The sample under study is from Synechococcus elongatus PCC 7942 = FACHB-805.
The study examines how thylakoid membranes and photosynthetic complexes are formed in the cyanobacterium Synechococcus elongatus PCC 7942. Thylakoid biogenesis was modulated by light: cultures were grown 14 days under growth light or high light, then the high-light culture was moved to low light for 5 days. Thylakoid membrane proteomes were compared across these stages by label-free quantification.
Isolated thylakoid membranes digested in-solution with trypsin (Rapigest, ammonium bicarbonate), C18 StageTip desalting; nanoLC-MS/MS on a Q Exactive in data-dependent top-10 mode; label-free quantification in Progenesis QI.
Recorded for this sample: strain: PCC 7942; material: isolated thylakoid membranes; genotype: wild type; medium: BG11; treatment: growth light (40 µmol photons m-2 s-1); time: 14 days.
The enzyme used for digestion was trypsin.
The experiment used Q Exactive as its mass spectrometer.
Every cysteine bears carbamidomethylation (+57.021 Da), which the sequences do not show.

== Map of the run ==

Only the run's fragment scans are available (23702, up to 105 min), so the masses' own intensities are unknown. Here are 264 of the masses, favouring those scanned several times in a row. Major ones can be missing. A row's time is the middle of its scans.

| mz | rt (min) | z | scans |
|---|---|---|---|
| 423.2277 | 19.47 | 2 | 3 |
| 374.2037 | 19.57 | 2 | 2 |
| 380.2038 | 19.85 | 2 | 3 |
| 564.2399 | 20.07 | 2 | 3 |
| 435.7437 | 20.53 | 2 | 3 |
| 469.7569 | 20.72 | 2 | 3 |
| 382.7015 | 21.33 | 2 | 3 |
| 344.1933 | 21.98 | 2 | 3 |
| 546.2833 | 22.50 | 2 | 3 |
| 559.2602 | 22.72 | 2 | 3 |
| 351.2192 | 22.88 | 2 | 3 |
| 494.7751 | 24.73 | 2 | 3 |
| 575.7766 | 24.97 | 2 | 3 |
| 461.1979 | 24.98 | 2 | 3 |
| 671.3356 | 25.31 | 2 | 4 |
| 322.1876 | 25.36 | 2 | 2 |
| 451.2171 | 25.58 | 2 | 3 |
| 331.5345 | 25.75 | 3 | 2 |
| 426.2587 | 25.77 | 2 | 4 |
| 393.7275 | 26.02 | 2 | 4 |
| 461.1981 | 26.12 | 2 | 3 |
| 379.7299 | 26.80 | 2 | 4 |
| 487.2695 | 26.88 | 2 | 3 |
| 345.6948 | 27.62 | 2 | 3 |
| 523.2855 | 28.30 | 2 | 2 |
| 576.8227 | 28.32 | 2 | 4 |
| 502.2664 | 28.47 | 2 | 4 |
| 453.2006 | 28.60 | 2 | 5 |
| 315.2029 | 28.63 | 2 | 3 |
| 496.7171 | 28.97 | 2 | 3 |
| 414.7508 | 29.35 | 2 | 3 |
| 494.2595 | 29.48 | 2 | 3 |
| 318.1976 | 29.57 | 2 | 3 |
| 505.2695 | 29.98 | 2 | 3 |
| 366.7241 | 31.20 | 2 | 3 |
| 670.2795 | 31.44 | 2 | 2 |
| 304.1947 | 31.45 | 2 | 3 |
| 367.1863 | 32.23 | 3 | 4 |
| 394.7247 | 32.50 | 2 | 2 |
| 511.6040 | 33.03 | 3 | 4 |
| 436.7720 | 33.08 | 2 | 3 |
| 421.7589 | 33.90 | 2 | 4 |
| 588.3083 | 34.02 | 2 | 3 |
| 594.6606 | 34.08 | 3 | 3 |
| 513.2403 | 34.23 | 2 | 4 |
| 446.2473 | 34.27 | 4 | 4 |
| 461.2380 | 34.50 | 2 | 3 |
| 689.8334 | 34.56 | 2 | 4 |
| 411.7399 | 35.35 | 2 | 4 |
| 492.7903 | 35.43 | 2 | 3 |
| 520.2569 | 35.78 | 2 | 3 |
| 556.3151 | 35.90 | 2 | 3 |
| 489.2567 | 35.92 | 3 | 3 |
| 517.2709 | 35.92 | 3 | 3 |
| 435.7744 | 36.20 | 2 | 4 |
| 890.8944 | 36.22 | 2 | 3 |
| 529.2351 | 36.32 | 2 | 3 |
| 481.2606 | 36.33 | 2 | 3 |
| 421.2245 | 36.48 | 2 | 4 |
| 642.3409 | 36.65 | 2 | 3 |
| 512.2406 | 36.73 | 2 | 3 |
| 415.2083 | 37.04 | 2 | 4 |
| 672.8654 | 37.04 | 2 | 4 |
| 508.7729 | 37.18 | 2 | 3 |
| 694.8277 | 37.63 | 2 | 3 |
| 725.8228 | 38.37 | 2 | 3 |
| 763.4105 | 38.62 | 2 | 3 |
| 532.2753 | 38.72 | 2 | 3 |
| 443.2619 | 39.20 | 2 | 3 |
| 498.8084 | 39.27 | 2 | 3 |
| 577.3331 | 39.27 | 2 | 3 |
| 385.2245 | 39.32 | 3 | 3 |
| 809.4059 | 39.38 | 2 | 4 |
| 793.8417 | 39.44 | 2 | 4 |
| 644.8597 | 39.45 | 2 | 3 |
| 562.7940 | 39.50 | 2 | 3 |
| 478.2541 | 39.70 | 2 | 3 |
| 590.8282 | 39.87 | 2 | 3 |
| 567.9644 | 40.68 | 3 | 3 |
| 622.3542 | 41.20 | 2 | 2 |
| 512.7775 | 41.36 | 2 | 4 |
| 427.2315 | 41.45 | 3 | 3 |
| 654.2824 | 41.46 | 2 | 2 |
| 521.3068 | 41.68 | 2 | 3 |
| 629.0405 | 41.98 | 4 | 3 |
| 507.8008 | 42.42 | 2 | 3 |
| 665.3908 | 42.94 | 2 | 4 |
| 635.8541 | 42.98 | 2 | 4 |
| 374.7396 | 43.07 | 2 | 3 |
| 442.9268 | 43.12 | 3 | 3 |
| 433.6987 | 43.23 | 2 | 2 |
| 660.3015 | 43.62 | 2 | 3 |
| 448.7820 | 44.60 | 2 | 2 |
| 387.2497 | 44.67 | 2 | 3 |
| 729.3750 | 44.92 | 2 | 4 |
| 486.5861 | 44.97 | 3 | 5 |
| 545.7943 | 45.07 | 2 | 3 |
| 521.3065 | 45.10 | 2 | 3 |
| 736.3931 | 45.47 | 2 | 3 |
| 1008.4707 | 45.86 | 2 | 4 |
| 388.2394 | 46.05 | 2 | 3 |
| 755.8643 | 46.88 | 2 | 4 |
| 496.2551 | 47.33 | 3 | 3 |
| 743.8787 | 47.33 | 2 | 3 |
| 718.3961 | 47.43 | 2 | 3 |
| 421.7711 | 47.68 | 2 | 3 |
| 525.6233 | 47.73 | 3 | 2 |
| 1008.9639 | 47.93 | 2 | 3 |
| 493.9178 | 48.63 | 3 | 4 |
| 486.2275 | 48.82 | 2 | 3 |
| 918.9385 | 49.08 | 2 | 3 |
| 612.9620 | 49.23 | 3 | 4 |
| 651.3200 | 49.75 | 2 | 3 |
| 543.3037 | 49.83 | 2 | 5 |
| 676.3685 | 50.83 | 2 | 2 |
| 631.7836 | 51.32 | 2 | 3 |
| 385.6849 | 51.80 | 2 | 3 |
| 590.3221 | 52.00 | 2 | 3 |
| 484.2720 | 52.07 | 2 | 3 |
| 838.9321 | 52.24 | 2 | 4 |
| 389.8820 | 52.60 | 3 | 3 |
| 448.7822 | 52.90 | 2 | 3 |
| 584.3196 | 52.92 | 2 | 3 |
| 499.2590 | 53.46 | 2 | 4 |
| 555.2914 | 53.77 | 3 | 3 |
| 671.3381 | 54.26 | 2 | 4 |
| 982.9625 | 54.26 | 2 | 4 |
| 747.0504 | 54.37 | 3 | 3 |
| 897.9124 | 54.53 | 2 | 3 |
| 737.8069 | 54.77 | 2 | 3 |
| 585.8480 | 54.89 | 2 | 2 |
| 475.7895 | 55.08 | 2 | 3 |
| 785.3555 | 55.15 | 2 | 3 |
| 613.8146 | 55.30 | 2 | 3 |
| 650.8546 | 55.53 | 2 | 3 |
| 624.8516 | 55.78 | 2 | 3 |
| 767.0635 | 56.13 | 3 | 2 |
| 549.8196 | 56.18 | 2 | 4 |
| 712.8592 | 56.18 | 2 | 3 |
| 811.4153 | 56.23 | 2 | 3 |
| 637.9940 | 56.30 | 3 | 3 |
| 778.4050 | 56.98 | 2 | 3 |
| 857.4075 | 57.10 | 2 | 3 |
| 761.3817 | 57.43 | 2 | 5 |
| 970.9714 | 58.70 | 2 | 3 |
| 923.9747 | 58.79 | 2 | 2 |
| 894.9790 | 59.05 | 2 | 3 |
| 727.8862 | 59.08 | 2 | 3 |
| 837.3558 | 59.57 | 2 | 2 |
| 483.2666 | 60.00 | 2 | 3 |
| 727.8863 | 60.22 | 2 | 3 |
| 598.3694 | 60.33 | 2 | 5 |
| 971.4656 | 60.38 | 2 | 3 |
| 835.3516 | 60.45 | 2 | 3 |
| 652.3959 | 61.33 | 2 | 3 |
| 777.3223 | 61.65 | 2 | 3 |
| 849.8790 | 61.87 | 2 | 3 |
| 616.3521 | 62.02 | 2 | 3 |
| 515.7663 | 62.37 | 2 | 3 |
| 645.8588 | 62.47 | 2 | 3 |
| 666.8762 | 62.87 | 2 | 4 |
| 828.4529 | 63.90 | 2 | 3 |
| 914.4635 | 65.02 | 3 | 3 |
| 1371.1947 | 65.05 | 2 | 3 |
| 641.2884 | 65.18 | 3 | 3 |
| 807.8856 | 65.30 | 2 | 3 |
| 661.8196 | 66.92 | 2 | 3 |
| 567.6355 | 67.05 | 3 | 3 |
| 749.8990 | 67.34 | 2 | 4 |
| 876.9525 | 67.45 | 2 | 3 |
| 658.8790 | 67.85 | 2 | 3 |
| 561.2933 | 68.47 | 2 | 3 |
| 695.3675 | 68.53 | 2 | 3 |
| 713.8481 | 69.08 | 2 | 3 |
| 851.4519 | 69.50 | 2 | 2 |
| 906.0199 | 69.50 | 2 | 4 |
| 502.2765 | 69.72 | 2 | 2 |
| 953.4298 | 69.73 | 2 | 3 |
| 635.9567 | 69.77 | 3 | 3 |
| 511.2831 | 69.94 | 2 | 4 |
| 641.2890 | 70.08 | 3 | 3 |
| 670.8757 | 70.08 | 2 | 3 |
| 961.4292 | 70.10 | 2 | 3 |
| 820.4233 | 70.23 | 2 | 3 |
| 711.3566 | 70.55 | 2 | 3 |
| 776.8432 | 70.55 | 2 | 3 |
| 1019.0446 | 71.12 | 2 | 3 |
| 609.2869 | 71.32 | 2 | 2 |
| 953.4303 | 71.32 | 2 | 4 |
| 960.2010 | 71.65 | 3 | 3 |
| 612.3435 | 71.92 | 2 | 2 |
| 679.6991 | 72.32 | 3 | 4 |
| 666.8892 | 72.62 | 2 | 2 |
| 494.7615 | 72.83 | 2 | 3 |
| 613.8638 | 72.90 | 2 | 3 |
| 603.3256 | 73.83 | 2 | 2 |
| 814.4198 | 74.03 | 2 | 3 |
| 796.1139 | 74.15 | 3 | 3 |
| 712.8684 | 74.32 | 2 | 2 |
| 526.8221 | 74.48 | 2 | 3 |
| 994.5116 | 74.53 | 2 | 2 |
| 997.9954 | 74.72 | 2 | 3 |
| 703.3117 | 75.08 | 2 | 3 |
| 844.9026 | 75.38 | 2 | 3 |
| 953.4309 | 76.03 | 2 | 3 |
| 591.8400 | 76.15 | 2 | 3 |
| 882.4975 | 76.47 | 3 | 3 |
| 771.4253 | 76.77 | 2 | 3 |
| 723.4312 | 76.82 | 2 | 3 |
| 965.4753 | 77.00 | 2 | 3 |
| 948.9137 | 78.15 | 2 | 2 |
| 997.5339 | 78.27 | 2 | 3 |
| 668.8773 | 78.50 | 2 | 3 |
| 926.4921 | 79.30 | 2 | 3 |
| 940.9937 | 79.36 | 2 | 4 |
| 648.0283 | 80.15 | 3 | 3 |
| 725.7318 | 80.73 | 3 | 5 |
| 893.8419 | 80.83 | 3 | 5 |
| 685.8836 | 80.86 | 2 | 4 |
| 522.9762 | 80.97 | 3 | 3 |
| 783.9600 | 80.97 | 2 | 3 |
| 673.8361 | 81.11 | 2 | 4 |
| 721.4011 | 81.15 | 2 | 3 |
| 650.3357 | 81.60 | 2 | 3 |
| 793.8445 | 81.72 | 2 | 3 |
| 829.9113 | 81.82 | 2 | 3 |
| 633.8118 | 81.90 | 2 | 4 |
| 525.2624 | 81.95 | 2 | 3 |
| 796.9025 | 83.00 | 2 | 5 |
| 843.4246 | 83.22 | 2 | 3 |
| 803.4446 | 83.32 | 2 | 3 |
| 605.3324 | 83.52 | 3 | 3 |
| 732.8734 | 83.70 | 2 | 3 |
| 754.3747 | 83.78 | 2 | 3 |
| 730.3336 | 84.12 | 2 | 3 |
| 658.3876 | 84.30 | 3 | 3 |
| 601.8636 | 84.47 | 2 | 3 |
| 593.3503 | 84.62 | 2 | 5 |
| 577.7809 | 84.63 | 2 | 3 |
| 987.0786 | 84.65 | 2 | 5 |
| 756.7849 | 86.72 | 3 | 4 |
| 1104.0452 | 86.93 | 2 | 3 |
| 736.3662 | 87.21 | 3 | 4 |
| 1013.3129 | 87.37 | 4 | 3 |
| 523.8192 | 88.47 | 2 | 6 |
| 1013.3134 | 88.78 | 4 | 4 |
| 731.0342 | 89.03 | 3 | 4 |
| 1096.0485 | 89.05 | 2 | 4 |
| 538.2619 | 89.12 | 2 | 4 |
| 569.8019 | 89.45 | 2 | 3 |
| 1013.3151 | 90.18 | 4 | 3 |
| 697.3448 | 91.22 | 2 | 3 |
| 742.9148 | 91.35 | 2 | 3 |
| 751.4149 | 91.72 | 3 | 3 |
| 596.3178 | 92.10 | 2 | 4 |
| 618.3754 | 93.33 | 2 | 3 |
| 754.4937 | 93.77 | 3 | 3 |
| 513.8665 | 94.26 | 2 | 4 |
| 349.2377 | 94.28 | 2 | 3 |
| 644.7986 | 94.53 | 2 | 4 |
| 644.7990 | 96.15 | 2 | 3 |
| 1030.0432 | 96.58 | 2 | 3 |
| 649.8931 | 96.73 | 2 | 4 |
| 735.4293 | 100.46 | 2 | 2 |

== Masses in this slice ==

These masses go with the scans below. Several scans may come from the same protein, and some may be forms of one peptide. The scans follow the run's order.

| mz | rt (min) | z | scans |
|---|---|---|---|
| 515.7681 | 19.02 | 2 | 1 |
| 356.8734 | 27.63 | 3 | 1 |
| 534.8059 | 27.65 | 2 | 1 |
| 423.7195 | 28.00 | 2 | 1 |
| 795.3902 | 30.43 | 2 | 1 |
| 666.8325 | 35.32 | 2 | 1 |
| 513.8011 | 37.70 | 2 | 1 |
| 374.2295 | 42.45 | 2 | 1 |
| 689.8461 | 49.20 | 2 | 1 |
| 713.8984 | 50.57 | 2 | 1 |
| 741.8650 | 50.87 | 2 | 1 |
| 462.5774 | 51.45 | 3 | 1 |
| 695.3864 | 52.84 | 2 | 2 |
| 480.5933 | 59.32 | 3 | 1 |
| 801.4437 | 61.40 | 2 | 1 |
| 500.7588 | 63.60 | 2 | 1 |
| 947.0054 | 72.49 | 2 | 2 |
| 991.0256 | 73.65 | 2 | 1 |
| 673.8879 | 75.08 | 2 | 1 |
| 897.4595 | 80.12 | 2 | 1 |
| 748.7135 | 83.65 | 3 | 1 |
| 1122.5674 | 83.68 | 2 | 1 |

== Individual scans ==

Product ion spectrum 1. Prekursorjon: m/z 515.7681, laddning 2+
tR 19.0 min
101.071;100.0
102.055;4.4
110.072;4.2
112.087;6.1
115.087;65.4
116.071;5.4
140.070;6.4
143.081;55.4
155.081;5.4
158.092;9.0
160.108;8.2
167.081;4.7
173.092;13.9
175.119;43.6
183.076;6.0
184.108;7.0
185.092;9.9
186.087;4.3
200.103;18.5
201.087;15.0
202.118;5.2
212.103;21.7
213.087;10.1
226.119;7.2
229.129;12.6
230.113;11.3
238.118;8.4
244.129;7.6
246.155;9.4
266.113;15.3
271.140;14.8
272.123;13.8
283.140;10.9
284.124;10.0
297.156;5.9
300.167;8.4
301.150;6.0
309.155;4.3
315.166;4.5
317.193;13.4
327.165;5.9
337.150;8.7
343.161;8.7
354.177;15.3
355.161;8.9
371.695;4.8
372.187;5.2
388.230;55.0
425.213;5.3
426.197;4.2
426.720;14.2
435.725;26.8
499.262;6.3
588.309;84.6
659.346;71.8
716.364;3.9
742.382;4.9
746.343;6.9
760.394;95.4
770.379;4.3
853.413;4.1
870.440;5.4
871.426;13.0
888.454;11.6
Best match: AAQTAAEAAAR (confidence 99%)
Peak labels: {"101.071": "imm(Q)", "760.394": "y8", "588.309": "y6", "659.346": "y7", "115.087": "a2", "143.081": "b2", "388.230": "y4", "175.119": "y1", "435.725": "y9-H2O++", "212.103": "int QT-H2O", "200.103": "int AQ", "354.177": "b4-H2O", "201.087": "int AE", "271.140": "b3", "173.092": "int TA", "272.123": "int AAE", "317.193": "y3", "871.426": "y9-NH3", "229.129": "y2-NH3", "888.454": "y9", "230.113": "int QT", "283.140": "int AQT-H2O", "246.155": "y2", "158.092": "y1-NH3", "355.161": "b4-NH3", "343.161": "int AAEA", "300.167": "y3-NH3", "244.129": "int TAA", "226.119": "int TAA-H2O", "499.262": "y5-H2O", "112.087": "imm(R-NH3)", "301.150": "int AQT", "183.076": "int AE-H2O", "155.081": "int TA-H2O", "870.440": "y9-H2O", "425.213": "b5-H2O", "202.118": "int QT-CO", "372.187": "b4", "742.382": "y8-H2O", "371.695": "y8-H2O++", "102.055": "imm(E)", "426.197": "b5-NH3"}

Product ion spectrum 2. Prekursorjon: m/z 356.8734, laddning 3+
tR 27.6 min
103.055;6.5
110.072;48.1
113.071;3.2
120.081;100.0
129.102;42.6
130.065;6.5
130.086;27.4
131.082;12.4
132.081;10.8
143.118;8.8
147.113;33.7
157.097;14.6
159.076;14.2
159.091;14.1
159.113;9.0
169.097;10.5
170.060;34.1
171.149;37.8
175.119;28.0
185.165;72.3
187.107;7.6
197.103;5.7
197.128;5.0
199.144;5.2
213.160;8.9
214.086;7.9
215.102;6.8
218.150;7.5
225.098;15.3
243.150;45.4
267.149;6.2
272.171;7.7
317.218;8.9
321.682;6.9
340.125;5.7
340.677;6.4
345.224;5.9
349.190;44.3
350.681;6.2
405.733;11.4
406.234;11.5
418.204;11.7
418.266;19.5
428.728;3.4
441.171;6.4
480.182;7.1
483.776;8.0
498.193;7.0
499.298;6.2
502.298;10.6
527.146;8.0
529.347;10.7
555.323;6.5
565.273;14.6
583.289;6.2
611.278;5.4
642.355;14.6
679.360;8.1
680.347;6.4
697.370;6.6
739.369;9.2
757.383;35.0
Best match: IVVDSHTGLK (confidence 99%)
Peak labels: {"185.165": "a2", "110.072": "imm(H)", "129.102": "y1-H2O", "757.383": "y7", "147.113": "y1", "130.086": "y1-NH3", "418.266": "y4", "642.355": "y6", "739.369": "y7-H2O", "159.113": "y3++", "213.160": "b2", "317.218": "y3", "321.682": "y6++", "555.323": "y5", "441.171": "int DSHT", "340.125": "int DSH", "428.728": "y8++"}

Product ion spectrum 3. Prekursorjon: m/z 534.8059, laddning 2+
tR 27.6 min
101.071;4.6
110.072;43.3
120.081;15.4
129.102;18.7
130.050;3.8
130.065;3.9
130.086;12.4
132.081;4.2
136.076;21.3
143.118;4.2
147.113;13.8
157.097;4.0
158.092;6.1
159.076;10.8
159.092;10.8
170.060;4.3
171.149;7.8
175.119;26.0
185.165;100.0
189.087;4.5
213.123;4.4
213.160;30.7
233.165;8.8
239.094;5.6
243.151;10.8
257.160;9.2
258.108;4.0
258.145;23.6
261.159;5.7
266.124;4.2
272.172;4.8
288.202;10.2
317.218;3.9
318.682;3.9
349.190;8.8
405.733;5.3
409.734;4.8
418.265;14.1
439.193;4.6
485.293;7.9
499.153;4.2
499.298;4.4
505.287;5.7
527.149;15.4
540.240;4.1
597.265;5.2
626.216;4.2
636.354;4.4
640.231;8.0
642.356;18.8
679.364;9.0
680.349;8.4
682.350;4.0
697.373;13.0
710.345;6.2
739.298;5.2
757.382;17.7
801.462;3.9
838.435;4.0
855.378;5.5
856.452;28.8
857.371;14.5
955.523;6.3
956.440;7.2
The same neutral mass as scan 2, at another charge and at about the same time. The peaks in common include scan 2's b2, y1, y3, y4, y6 and y7.
Best match: IVVDSHTGLK (confidence 99%)
Peak labels: {"185.165": "a2", "110.072": "imm(H)", "213.160": "b2", "856.452": "y8", "642.356": "y6", "129.102": "y1-H2O", "757.382": "y7", "418.265": "y4", "147.113": "y1", "130.086": "y1-NH3", "159.076": "int TG", "955.523": "y9", "439.193": "int VDSH", "838.435": "y8-H2O", "317.218": "y3"}

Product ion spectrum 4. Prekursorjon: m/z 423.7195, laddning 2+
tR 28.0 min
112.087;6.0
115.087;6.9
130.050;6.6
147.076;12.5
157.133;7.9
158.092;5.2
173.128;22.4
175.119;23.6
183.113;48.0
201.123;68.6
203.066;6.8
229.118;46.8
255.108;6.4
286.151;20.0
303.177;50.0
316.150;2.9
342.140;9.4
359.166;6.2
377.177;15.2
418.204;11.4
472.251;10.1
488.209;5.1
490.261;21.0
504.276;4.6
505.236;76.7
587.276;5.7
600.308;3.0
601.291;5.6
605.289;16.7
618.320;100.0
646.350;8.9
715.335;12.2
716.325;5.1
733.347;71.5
Best match: VEQISDR (confidence 80%); anything else (confidence 20%)
Peak labels: {"618.320": "y5", "201.123": "a2", "229.118": "b2", "175.119": "y1", "490.261": "y4", "377.177": "y3", "472.251": "y4-H2O", "203.066": "int SD", "359.166": "y3-H2O", "112.087": "imm(R-NH3)", "601.291": "y5-NH3", "158.092": "y1-NH3", "600.308": "y5-H2O", "316.150": "int ISD"}

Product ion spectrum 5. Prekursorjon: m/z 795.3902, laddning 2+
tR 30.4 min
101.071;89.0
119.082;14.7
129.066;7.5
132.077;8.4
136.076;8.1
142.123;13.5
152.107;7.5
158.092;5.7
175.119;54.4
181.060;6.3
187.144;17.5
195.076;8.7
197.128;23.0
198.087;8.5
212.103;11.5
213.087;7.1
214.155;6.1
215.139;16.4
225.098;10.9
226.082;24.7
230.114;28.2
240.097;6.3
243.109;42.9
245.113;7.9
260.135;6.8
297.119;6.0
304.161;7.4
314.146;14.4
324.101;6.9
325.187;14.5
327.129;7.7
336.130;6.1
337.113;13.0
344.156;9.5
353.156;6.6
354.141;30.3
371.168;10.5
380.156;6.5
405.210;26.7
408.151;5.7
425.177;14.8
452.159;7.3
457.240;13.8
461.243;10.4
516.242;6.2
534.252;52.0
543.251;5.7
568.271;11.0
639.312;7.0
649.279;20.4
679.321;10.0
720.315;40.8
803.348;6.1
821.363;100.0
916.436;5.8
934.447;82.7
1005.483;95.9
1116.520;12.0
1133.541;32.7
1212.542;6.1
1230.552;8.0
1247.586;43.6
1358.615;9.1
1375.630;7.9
Best match: LTQNQALTADETER (confidence 99%)
Peak labels: {"821.363": "y7", "1005.483": "y9", "101.071": "imm(Q)", "934.447": "y8", "175.119": "y1", "534.252": "y4", "1247.586": "y11", "243.109": "int QN", "720.315": "y6", "1133.541": "y10", "230.114": "int TQ", "405.210": "y3", "197.128": "b2-H2O", "649.279": "y5", "187.144": "a2", "215.139": "b2", "325.187": "b3-H2O", "314.146": "int NQA", "457.240": "b4", "1116.520": "y10-NH3", "212.103": "int TQ-H2O", "568.271": "b5-NH3", "371.168": "int QNQ", "679.321": "y12-H2O++", "344.156": "int TQN", "1358.615": "y12-NH3", "1230.552": "y11-NH3", "304.161": "y2", "639.312": "b6-NH3", "516.242": "y4-H2O", "803.348": "y7-H2O", "916.436": "y8-H2O", "158.092": "y1-NH3"}

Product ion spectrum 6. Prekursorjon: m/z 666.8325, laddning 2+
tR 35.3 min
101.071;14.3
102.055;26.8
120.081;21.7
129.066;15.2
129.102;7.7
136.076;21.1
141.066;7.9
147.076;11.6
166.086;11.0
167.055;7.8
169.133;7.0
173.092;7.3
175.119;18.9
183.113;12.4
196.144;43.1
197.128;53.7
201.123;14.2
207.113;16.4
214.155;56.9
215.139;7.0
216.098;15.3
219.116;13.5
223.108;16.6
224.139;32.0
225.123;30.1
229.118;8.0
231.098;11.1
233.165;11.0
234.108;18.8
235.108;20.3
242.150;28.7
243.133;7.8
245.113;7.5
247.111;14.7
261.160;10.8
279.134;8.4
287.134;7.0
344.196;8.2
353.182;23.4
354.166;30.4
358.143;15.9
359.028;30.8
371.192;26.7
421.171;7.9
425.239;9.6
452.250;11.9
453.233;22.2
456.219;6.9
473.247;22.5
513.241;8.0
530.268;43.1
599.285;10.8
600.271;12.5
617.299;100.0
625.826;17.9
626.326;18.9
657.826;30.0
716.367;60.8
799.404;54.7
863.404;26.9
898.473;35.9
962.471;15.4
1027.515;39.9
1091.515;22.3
Best match: QLEVM(+15.99)VSGPGSGR (confidence 99%)
Peak labels: {"617.299": "b5", "716.367": "b6", "214.155": "a2", "799.404": "y9-CH4SO", "530.268": "y6", "1027.515": "y11-CH4SO", "898.473": "y10-CH4SO", "224.139": "b2-H2O", "354.166": "b3-NH3", "225.123": "b2-NH3", "657.826": "prec-H2O++", "242.150": "b2", "863.404": "y9", "102.055": "imm(E)", "371.192": "b3", "353.182": "b3-H2O", "473.247": "y5", "1091.515": "y11", "453.233": "b4-NH3", "175.119": "y1", "962.471": "y10", "247.111": "int VM(+15.99)", "101.071": "a1", "201.123": "int EV-CO", "219.116": "int VM(+15.99)-CO", "600.271": "b5-NH3", "452.250": "b4-H2O", "599.285": "b5-H2O", "229.118": "int EV", "513.241": "y6-NH3", "243.133": "int LE", "215.139": "int LE-CO", "456.219": "y5-NH3"}

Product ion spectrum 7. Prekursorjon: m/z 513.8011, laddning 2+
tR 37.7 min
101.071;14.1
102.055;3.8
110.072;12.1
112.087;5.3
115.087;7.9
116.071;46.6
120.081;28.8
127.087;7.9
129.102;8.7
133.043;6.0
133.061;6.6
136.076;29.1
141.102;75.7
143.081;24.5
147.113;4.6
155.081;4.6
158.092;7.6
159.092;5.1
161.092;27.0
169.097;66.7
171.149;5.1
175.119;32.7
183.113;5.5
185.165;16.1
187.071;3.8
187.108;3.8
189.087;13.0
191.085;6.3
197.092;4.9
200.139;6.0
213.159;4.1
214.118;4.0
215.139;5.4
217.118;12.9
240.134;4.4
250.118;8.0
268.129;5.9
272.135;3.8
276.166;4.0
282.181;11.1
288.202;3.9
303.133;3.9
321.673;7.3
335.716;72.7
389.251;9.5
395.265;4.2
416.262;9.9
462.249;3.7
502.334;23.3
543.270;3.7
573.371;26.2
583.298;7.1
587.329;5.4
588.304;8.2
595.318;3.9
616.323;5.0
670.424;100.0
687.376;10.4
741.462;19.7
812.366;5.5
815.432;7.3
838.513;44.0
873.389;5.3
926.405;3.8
Best match: STPAPALLTR (confidence 99%)
Peak labels: {"670.424": "y6", "141.102": "int PA-CO", "335.716": "y6++", "169.097": "int PA", "838.513": "y8", "175.119": "y1", "161.092": "a2", "573.371": "y5", "502.334": "y4", "741.462": "y7", "189.087": "b2", "282.181": "int PAL", "389.251": "y3", "158.092": "y1-NH3", "268.129": "b3-H2O", "215.139": "int LT", "112.087": "imm(R-NH3)", "240.134": "int APA", "395.265": "int PALL", "276.166": "y2"}

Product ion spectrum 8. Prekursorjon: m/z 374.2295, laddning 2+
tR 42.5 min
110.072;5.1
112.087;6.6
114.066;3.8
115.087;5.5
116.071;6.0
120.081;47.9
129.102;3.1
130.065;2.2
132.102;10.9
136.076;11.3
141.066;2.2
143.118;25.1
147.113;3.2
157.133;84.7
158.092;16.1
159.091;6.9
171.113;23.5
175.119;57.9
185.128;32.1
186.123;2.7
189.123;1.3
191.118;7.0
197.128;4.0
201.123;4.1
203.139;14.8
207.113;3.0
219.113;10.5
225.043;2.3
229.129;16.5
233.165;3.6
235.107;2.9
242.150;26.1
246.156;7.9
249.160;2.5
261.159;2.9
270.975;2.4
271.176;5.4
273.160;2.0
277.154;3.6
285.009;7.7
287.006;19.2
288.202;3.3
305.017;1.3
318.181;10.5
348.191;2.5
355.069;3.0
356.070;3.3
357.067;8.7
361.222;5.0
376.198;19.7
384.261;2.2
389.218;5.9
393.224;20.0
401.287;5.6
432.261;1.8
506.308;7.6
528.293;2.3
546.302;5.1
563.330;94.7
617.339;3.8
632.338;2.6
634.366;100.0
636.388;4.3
Best match: IAGLFAR (confidence 99%)
Peak labels: {"634.366": "y6", "563.330": "y5", "157.133": "a2", "175.119": "y1", "120.081": "imm(F)", "185.128": "b2", "242.150": "b3", "143.118": "int GL-CO", "171.113": "int GL", "393.224": "y3", "376.198": "y3-NH3", "229.129": "y2-NH3", "158.092": "y1-NH3", "219.113": "int FA", "318.181": "int GLF", "246.156": "y2", "506.308": "y4", "191.118": "int FA-CO", "112.087": "imm(R-NH3)", "389.218": "int AGLF", "546.302": "y5-NH3", "617.339": "y6-NH3", "233.165": "int LF-CO", "261.159": "int LF"}

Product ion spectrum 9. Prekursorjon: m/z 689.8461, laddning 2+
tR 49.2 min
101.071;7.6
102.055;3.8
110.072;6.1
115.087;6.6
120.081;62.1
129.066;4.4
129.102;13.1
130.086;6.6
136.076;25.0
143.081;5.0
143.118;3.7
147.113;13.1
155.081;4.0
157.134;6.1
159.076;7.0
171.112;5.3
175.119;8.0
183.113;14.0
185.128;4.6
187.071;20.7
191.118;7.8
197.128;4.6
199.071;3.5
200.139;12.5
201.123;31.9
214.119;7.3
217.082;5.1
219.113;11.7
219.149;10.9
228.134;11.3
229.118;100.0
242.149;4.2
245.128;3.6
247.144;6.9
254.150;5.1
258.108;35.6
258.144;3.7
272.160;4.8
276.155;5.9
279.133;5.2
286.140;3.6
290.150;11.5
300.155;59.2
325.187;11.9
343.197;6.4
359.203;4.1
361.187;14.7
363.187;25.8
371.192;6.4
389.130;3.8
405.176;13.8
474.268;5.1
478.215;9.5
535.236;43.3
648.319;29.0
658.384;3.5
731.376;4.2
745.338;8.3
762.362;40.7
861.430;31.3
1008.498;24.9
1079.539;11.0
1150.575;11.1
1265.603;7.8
Best match: IDAAFVNIGDSEK (confidence 99%)
Peak labels: {"229.118": "b2", "120.081": "imm(F)", "300.155": "b3", "535.236": "y5", "762.362": "y7", "258.108": "int DAA", "201.123": "a2", "861.430": "y8", "648.319": "y6", "363.187": "y3", "1008.498": "y9", "187.071": "int DA", "361.187": "int FVN", "405.176": "int DAAF", "147.113": "y1", "129.102": "y1-H2O", "200.139": "int NI-CO", "219.113": "int AF", "290.150": "int AAF", "228.134": "int NI", "1150.575": "y11", "1079.539": "y10", "219.149": "int FV-CO", "478.215": "y4", "745.338": "y7-NH3", "1265.603": "y12", "191.118": "int AF-CO", "214.119": "int VN", "159.076": "int DA-CO", "247.144": "int FV", "130.086": "y1-NH3", "115.087": "int AA-CO", "371.192": "b4", "343.197": "a4", "276.155": "y2", "171.112": "int IG", "474.268": "int FVNI", "217.082": "int SE", "143.081": "int AA", "272.160": "a3", "731.376": "b7", "389.130": "int GDSE", "102.055": "imm(E)", "143.118": "int IG-CO", "258.144": "y2-H2O", "286.140": "int IGD", "199.071": "int SE-H2O"}

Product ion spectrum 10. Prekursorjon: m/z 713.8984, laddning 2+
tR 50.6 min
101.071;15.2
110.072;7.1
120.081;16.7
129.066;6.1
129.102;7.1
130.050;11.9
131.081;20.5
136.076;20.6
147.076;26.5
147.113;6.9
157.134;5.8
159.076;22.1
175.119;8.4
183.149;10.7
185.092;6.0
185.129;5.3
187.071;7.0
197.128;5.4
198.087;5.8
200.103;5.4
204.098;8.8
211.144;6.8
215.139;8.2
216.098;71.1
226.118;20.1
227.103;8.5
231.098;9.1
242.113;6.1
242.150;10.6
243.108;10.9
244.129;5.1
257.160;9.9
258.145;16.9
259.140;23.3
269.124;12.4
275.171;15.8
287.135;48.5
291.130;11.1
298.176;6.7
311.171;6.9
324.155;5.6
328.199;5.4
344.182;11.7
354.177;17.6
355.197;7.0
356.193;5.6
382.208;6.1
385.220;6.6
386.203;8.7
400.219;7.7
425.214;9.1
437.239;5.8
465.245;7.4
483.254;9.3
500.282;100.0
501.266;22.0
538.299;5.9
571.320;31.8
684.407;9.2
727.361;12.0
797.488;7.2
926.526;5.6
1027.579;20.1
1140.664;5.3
Best match: SAGAITELLAPQQK (confidence 99%)
Peak labels: {"500.282": "y4", "216.098": "b3", "287.135": "b4", "571.320": "y5", "259.140": "a4", "159.076": "b2", "501.266": "b6", "131.081": "a2", "1027.579": "y9", "226.118": "int PQ", "354.177": "int PQQ", "258.145": "y2-NH3", "275.171": "y2", "101.071": "imm(Q)", "269.124": "b4-H2O", "344.182": "int ITE", "242.150": "int GAI", "257.160": "y2-H2O", "483.254": "b6-H2O", "684.407": "y6", "231.098": "int TE", "425.214": "int APQQ", "386.203": "y3-NH3", "215.139": "int IT", "400.219": "b5", "797.488": "y7", "129.102": "y1-H2O", "147.113": "y1", "385.220": "y3-H2O", "129.066": "int AG", "382.208": "b5-H2O", "157.134": "int AI-CO", "198.087": "b3-H2O", "926.526": "y8", "197.128": "int IT-H2O", "200.103": "int AGA", "185.129": "int AI", "1140.664": "y10"}

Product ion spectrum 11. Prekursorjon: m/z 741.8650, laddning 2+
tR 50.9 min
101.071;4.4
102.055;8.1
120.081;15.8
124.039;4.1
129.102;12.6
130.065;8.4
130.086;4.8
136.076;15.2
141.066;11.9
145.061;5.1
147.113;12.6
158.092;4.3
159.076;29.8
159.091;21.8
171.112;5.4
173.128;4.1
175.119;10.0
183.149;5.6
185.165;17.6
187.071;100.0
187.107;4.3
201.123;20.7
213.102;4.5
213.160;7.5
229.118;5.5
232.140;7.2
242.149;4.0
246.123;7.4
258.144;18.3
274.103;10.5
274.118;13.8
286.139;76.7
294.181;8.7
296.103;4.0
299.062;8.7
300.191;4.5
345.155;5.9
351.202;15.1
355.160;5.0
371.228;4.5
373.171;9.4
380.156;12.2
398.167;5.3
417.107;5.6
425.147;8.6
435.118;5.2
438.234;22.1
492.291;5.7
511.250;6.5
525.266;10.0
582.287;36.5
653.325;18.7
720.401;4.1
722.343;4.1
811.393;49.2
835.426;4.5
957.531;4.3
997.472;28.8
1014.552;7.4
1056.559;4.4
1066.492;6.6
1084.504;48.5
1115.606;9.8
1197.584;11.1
Best match: GEVISWASAGSSGFK (confidence 99%)
Peak labels: {"187.071": "b2", "286.139": "b3", "811.393": "y9", "1084.504": "y11", "582.287": "y6", "159.076": "a2", "997.472": "y10", "438.234": "y4", "159.091": "imm(W)", "201.123": "int IS", "653.325": "y7", "258.144": "a3", "185.165": "int VI-CO", "120.081": "imm(F)", "351.202": "y3", "274.118": "int SW", "129.102": "y1-H2O", "147.113": "y1", "1197.584": "y12", "525.266": "y5", "294.181": "y2", "102.055": "imm(E)", "213.160": "int VI", "246.123": "int SW-CO", "1066.492": "y11-H2O", "345.155": "int SWA", "229.118": "int EV", "145.061": "int GS", "130.086": "y1-NH3", "300.191": "int VIS", "173.128": "int IS-CO", "722.343": "y8-H2O"}

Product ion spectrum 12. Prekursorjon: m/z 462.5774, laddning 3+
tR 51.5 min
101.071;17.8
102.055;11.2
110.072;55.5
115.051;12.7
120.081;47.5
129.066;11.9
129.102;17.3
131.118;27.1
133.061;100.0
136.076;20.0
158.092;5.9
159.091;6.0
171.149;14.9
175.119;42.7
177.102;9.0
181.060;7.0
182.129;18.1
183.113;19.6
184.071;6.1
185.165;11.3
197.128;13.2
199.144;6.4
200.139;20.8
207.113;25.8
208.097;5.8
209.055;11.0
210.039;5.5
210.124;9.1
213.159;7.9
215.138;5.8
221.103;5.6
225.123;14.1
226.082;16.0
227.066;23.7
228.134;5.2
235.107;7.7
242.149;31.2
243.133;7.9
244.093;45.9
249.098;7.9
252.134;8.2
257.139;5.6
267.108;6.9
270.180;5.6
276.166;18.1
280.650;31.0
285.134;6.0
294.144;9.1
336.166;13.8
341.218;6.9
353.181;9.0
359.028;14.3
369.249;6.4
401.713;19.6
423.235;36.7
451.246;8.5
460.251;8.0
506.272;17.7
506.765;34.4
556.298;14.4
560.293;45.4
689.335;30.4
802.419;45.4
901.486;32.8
Best match: DQLQVLEHFTR (confidence 99%)
Peak labels: {"110.072": "imm(H)", "120.081": "imm(F)", "244.093": "b2", "560.293": "y4", "802.419": "y6", "175.119": "y1", "423.235": "y3", "506.765": "y8-NH3++", "901.486": "y7", "242.149": "int QL", "280.650": "y4++", "689.335": "y5", "227.066": "b2-NH3", "200.139": "int QV-CO", "401.713": "y6++", "276.166": "y2", "101.071": "imm(Q)", "506.272": "y8-H2O++", "226.082": "b2-H2O", "225.123": "int LE-H2O", "336.166": "y5-H2O++", "185.165": "int VL-CO", "102.055": "imm(E)", "451.246": "y7++", "213.159": "int VL", "249.098": "int EH-H2O", "243.133": "int LE", "341.218": "int LQV", "267.108": "int EH", "285.134": "int HF", "158.092": "y1-NH3", "215.138": "int LE-CO", "257.139": "int HF-CO", "228.134": "int QV"}

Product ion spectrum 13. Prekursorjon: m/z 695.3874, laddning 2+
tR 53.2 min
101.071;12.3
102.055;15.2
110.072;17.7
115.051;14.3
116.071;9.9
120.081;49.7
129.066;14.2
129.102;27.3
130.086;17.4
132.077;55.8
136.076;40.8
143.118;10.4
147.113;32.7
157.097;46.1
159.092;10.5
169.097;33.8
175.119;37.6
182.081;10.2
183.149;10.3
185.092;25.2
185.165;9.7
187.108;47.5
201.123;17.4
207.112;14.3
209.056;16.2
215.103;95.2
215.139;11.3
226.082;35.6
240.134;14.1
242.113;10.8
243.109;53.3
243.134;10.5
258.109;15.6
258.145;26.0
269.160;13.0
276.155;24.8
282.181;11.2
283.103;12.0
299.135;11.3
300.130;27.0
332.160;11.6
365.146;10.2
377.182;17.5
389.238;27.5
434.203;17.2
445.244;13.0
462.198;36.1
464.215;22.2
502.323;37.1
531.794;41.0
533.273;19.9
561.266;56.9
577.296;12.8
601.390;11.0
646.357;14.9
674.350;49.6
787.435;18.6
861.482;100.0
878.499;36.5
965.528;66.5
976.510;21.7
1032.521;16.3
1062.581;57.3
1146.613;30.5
Best match: VDLPSGGYVIIEK (confidence 99%)
Peak labels: {"215.103": "b2", "965.528": "y9", "1062.581": "y10", "561.266": "int PSGGYV", "187.108": "a2", "531.794": "y10++", "136.076": "imm(Y)", "502.323": "y4", "878.499": "y8", "462.198": "int PSGGY", "147.113": "y1", "389.238": "y3", "129.102": "y1-H2O", "258.145": "y2-H2O", "276.155": "y2", "377.182": "int GGYV", "130.086": "y1-NH3", "102.055": "imm(E)", "299.135": "int PSGG", "601.390": "y5", "242.113": "int PSG", "365.146": "int SGGY"}

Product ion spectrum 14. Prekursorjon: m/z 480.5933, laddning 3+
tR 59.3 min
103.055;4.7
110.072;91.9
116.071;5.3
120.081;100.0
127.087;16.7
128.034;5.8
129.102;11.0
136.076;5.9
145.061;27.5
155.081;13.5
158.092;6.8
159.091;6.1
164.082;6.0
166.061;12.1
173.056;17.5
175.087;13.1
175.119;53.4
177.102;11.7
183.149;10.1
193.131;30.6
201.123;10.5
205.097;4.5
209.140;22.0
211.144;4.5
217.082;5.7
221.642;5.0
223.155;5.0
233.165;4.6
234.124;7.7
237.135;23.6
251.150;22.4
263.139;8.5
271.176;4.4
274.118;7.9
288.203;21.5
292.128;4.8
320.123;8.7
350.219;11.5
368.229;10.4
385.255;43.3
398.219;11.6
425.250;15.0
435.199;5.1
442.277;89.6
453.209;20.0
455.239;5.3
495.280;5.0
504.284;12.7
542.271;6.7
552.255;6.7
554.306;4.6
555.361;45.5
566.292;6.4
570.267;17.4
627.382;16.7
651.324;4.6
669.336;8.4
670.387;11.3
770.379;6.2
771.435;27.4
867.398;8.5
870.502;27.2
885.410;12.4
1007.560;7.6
Best match: N(+0.98)GFIHVTDLGPLR (confidence 99%)
Peak labels: {"120.081": "imm(F)", "110.072": "imm(H)", "442.277": "y4", "175.119": "y1", "555.361": "y5", "385.255": "y3", "193.131": "y3++", "145.061": "a2", "771.435": "y7", "870.502": "y8", "237.135": "int HV", "251.150": "int IH", "209.140": "int HV-CO", "288.203": "y2", "453.209": "int HVTD", "173.056": "b2", "570.267": "b5", "127.087": "int GP-CO", "425.250": "y4-NH3", "155.081": "int GP", "504.284": "y9++", "885.410": "b8", "177.102": "int GF-CO", "398.219": "int FIH", "350.219": "int IHV", "670.387": "y6", "201.123": "int VT", "368.229": "y3-NH3", "183.149": "int PL-CO", "320.123": "b3", "867.398": "b8-H2O", "669.336": "b6", "1007.560": "y9", "158.092": "y1-NH3", "542.271": "a5", "552.255": "b5-H2O", "770.379": "b7", "217.082": "int TD", "455.239": "int GFIH", "221.642": "y4++", "495.280": "y9-H2O++", "223.155": "int IH-CO", "292.128": "a3", "651.324": "b6-H2O", "205.097": "int GF", "211.144": "int PL", "271.176": "y2-NH3"}

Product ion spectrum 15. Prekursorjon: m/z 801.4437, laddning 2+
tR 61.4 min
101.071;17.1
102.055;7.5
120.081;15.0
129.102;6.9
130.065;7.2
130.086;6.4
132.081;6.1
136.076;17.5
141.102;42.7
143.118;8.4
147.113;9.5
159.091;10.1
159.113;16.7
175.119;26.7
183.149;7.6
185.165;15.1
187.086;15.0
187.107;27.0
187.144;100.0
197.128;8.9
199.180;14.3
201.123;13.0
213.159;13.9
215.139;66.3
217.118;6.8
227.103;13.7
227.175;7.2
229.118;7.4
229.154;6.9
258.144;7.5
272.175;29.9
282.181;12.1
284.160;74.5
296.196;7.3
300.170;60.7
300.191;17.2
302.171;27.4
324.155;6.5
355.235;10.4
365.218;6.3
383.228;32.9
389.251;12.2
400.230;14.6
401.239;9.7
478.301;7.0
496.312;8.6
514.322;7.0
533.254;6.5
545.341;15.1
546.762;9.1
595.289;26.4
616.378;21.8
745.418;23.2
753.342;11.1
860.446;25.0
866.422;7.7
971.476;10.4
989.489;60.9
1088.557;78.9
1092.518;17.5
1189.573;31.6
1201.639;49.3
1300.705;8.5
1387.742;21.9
Best match: TLSVLVEDEAGVLTR (confidence 99%)
Peak labels: {"187.144": "a2", "1088.557": "y10", "284.160": "b3-H2O", "215.139": "b2", "989.489": "y9", "1201.639": "y11", "383.228": "b4-H2O", "302.171": "b3", "187.107": "int SV", "175.119": "y1", "860.446": "y8", "745.418": "y7", "1387.742": "y13", "616.378": "y6", "300.191": "int LSV", "159.113": "int SV-CO", "545.341": "y5", "185.165": "int VL-CO", "213.159": "int VL", "201.123": "int LS", "389.251": "y3", "282.181": "int LSV-H2O", "971.476": "y9-H2O", "401.239": "b4", "197.128": "b2-H2O", "496.312": "b5-H2O", "1300.705": "y12", "102.055": "imm(E)", "229.118": "int VE", "514.322": "b5"}

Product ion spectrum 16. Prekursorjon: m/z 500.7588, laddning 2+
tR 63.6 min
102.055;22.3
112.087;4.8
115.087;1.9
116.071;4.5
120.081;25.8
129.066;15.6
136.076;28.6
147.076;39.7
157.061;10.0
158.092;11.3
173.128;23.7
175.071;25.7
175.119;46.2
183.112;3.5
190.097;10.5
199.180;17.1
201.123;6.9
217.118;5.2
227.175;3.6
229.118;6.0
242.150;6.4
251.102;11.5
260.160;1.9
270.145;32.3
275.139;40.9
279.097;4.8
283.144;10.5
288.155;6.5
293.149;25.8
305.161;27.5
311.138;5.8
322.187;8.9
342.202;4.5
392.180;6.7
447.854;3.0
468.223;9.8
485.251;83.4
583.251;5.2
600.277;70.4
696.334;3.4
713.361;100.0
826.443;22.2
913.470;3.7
Best match: SSILDYFR (confidence 99%)
Peak labels: {"713.361": "y5", "485.251": "y3", "600.277": "y4", "175.119": "y1", "147.076": "a2", "270.145": "b3-H2O", "136.076": "imm(Y)", "305.161": "y2-NH3", "120.081": "imm(F)", "175.071": "b2", "173.128": "int SI-CO", "826.443": "y6", "199.180": "int IL-CO", "251.102": "int DY-CO", "158.092": "y1-NH3", "283.144": "int YF-CO", "157.061": "b2-H2O", "468.223": "y3-NH3", "322.187": "y2", "201.123": "int SI", "392.180": "int LDY", "288.155": "b3", "229.118": "int LD", "311.138": "int YF", "583.251": "y4-NH3", "279.097": "int DY", "112.087": "imm(R-NH3)", "342.202": "int ILD", "913.470": "y7", "227.175": "int IL", "183.112": "int SI-H2O", "696.334": "y5-NH3", "260.160": "a3"}

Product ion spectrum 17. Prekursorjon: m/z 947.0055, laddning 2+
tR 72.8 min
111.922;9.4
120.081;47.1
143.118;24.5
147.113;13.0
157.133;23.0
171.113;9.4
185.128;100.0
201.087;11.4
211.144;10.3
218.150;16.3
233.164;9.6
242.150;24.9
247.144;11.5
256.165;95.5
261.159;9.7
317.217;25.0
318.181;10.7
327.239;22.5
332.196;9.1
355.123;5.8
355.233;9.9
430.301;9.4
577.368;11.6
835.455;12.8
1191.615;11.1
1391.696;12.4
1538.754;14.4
Best match: IAAVFAEDQIEEFIVAK (confidence 99%)
Peak labels: {"185.128": "b2", "256.165": "b3", "120.081": "imm(F)", "317.217": "y3", "242.150": "int QI", "143.118": "int AV-CO", "157.133": "a2", "327.239": "a4", "218.150": "y2", "147.113": "y1", "835.455": "y7", "1391.696": "y12", "577.368": "y5", "247.144": "int VF", "201.087": "int AE", "1191.615": "y10", "318.181": "int AVF", "355.233": "b4", "261.159": "int FI", "233.164": "int FI-CO", "171.113": "int AV", "430.301": "y4"}

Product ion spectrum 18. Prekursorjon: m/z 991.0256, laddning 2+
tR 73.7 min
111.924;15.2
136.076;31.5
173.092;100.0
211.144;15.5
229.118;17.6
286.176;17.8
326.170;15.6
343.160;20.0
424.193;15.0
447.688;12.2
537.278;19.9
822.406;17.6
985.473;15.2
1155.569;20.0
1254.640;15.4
Best match: GTHQIGDIYLGVVENVLPG (confidence 90%)
Peak labels: {"173.092": "y2", "136.076": "imm(Y)", "1155.569": "b11", "343.160": "int VEN", "537.278": "b5", "286.176": "y3", "229.118": "int DI", "822.406": "b8", "211.144": "int LP", "1254.640": "b12", "985.473": "b9", "424.193": "b4"}

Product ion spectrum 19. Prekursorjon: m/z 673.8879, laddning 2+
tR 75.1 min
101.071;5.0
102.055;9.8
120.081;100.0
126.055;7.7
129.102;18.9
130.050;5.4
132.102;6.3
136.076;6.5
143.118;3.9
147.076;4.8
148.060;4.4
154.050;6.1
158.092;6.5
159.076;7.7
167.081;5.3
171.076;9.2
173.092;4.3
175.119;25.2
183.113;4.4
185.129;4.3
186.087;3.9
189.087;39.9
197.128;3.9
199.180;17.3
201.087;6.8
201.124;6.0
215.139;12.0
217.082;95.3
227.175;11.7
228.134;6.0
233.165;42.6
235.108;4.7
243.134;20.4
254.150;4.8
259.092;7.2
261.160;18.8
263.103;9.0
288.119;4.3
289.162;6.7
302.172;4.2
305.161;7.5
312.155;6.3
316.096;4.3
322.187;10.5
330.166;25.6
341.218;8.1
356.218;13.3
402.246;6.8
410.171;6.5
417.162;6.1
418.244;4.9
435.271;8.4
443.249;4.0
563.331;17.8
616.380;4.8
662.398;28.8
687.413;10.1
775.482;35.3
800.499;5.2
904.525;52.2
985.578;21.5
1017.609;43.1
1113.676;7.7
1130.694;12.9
Best match: SEILELVQIFR (confidence 99%)
Peak labels: {"120.081": "imm(F)", "217.082": "b2", "904.525": "y7", "1017.609": "y8", "189.087": "a2", "775.482": "y6", "662.398": "y5", "330.166": "b3", "175.119": "y1", "243.134": "int EI", "563.331": "y4", "199.180": "int IL-CO", "356.218": "int EIL", "1130.694": "y9", "215.139": "int EI-CO", "227.175": "int IL", "322.187": "y2", "102.055": "imm(E)", "435.271": "y3", "341.218": "int LVQ", "1113.676": "y9-NH3", "305.161": "y2-NH3", "158.092": "y1-NH3", "312.155": "b3-H2O", "228.134": "int VQ", "101.071": "imm(Q)", "418.244": "y3-NH3", "302.172": "a3", "443.249": "b4"}
Probable second peptide in the scan: FLLSAEELKGQIATLLGGR/3 at m/z 672.72, with b2 261.160, y3 289.162, y4 402.246, y6 616.380, y7 687.413, y8 800.499, y10 985.578

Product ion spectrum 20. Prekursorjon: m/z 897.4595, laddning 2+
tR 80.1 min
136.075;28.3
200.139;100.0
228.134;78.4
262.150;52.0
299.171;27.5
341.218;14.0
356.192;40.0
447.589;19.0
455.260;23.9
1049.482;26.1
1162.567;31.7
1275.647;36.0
Best match: NIAGVIIVDFIDM(+15.99)DSR (confidence 90%)
Peak labels: {"200.139": "a2", "228.134": "b2", "262.150": "y2", "356.192": "b4", "1275.647": "y11-CH4SO", "1162.567": "y10-CH4SO", "299.171": "b3", "1049.482": "y9-CH4SO", "455.260": "b5", "341.218": "int IAGV"}

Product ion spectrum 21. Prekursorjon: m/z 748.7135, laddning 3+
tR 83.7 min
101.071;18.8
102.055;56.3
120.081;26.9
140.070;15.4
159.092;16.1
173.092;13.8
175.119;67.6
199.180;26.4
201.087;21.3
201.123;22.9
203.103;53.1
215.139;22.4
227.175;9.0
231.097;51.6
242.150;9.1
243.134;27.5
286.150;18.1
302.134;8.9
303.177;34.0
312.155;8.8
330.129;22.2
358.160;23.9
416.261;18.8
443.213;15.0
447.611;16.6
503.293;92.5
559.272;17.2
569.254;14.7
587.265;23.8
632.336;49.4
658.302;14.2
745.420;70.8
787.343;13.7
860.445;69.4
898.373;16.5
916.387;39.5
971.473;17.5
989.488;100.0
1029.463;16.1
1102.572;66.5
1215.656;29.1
Best match: TEADGIAEELIIEDLESLQR (confidence 99%)
Peak labels: {"989.488": "y8", "503.293": "y4", "745.420": "y6", "860.445": "y7", "175.119": "y1", "1102.572": "y9", "102.055": "imm(E)", "203.103": "a2", "231.097": "b2", "632.336": "y5", "916.387": "b9", "303.177": "y2", "1215.656": "y10", "243.134": "int EL", "199.180": "int LI-CO", "358.160": "int IED", "587.265": "b6", "201.123": "int SL", "215.139": "int EL-CO", "330.129": "int AEE", "201.087": "int EA", "101.071": "imm(Q)", "416.261": "y3", "286.150": "y2-NH3", "971.473": "y8-H2O", "559.272": "a6", "898.373": "b9-H2O", "1029.463": "b10", "443.213": "int IAEE", "569.254": "b6-H2O", "658.302": "b7", "173.092": "int EA-CO", "787.343": "b8", "242.150": "int LQ", "227.175": "int LI", "302.134": "b3"}

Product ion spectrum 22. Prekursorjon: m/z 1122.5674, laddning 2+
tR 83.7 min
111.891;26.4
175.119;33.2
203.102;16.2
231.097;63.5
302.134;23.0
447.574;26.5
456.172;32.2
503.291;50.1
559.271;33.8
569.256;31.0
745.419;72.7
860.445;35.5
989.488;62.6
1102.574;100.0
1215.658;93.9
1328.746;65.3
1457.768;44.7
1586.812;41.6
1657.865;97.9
The same neutral mass as scan 21, in a different charge state and at about the same time. Recurring here: that scan's b3, y1, y4, y6, y7, y8, y9 and y10.
Best match: TEADGIAEELIIEDLESLQR (confidence 99%)
Peak labels: {"1102.574": "y9", "1657.865": "y14", "1215.658": "y10", "745.419": "y6", "1328.746": "y11", "231.097": "b2", "989.488": "y8", "503.291": "y4", "1457.768": "y12", "1586.812": "y13", "860.445": "y7", "175.119": "y1", "456.172": "b5-H2O", "569.256": "b6-H2O", "302.134": "b3", "203.102": "a2"}

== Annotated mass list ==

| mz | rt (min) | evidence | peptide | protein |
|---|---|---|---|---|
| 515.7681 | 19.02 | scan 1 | AAQTAAEAAAR | rpsK |
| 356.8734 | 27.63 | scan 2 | IVVDSHTGLK | Ribonuclease, Rne/Rng family (Q31PW1) |
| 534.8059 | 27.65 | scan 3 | IVVDSHTGLK | Ribonuclease, Rne/Rng family (Q31PW1) |
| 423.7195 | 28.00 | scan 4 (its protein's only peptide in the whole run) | VEQISDR (uncertain) | L-cysteine/cystine lyase (Q31NT4), if the peptide is right (rests on one peptide) |
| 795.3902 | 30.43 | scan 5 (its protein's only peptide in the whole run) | LTQNQALTADETER | Antitoxin Xre/MbcA/ParS-like toxin-binding domain-containing protein (Q31QZ2) (rests on one peptide) |
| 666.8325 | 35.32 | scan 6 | QLEVM(+15.99)VSGPGSGR | rpsK |
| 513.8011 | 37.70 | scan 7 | STPAPALLTR | Ribonuclease, Rne/Rng family (Q31PW1) |
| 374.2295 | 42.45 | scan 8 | IAGLFAR | Acetolactate synthase small subunit (Q31KF5) |
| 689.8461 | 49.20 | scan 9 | IDAAFVNIGDSEK | Ribonuclease, Rne/Rng family (Q31PW1) |
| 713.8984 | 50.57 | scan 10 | SAGAITELLAPQQK | Ribonuclease, Rne/Rng family (Q31PW1) |
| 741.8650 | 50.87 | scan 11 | GEVISWASAGSSGFK | rpsK |
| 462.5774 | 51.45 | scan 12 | DQLQVLEHFTR | Ribonuclease, Rne/Rng family (Q31PW1) |
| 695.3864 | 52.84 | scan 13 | VDLPSGGYVIIEK | Ribonuclease, Rne/Rng family (Q31PW1) |
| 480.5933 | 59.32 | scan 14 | N(+0.98)GFIHVTDLGPLR | Ribonuclease, Rne/Rng family (Q31PW1) |
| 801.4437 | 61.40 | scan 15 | TLSVLVEDEAGVLTR | Acetolactate synthase small subunit (Q31KF5) |
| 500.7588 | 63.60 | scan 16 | SSILDYFR | Ribonuclease, Rne/Rng family (Q31PW1) |
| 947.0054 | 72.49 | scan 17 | IAAVFAEDQIEEFIVAK | Ribonuclease, Rne/Rng family (Q31PW1) |
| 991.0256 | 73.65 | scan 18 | GTHQIGDIYLGVVENVLPG | Ribonuclease, Rne/Rng family (Q31PW1) |
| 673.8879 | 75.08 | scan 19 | SEILELVQIFR | Acetolactate synthase small subunit (Q31KF5) |
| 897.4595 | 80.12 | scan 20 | NIAGVIIVDFIDM(+15.99)DSR | Ribonuclease, Rne/Rng family (Q31PW1) |
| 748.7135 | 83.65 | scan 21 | TEADGIAEELIIEDLESLQR | Ribonuclease, Rne/Rng family (Q31PW1) |
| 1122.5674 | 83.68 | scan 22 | TEADGIAEELIIEDLESLQR | Ribonuclease, Rne/Rng family (Q31PW1) |

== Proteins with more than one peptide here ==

- Scans 1, 6 and 11: 3 peptides of Small ribosomal subunit protein uS11 (rpsK, Q31L29). These scans cover residues 40-54, 63-73 and 82-94 of its 130 residues.
- Scans 2, 3, 7, 9, 10, 12, 13, 14, 16, 17, 18, 20, 21 and 22: 12 peptides of Ribonuclease, Rne/Rng family (Synpcc7942_0878, Q31PW1). These scans cover residues 67-128, 132-145, 215-234, 245-254, 274-283, 310-317, 330-342, 385-400 and 402-412 of its 808 residues.
- Scans 8, 15 and 19: 3 peptides of Acetolactate synthase small subunit (Synpcc7942_2434, Q31KF5). These scans cover residues 4-25 and 99-109 of its 172 residues.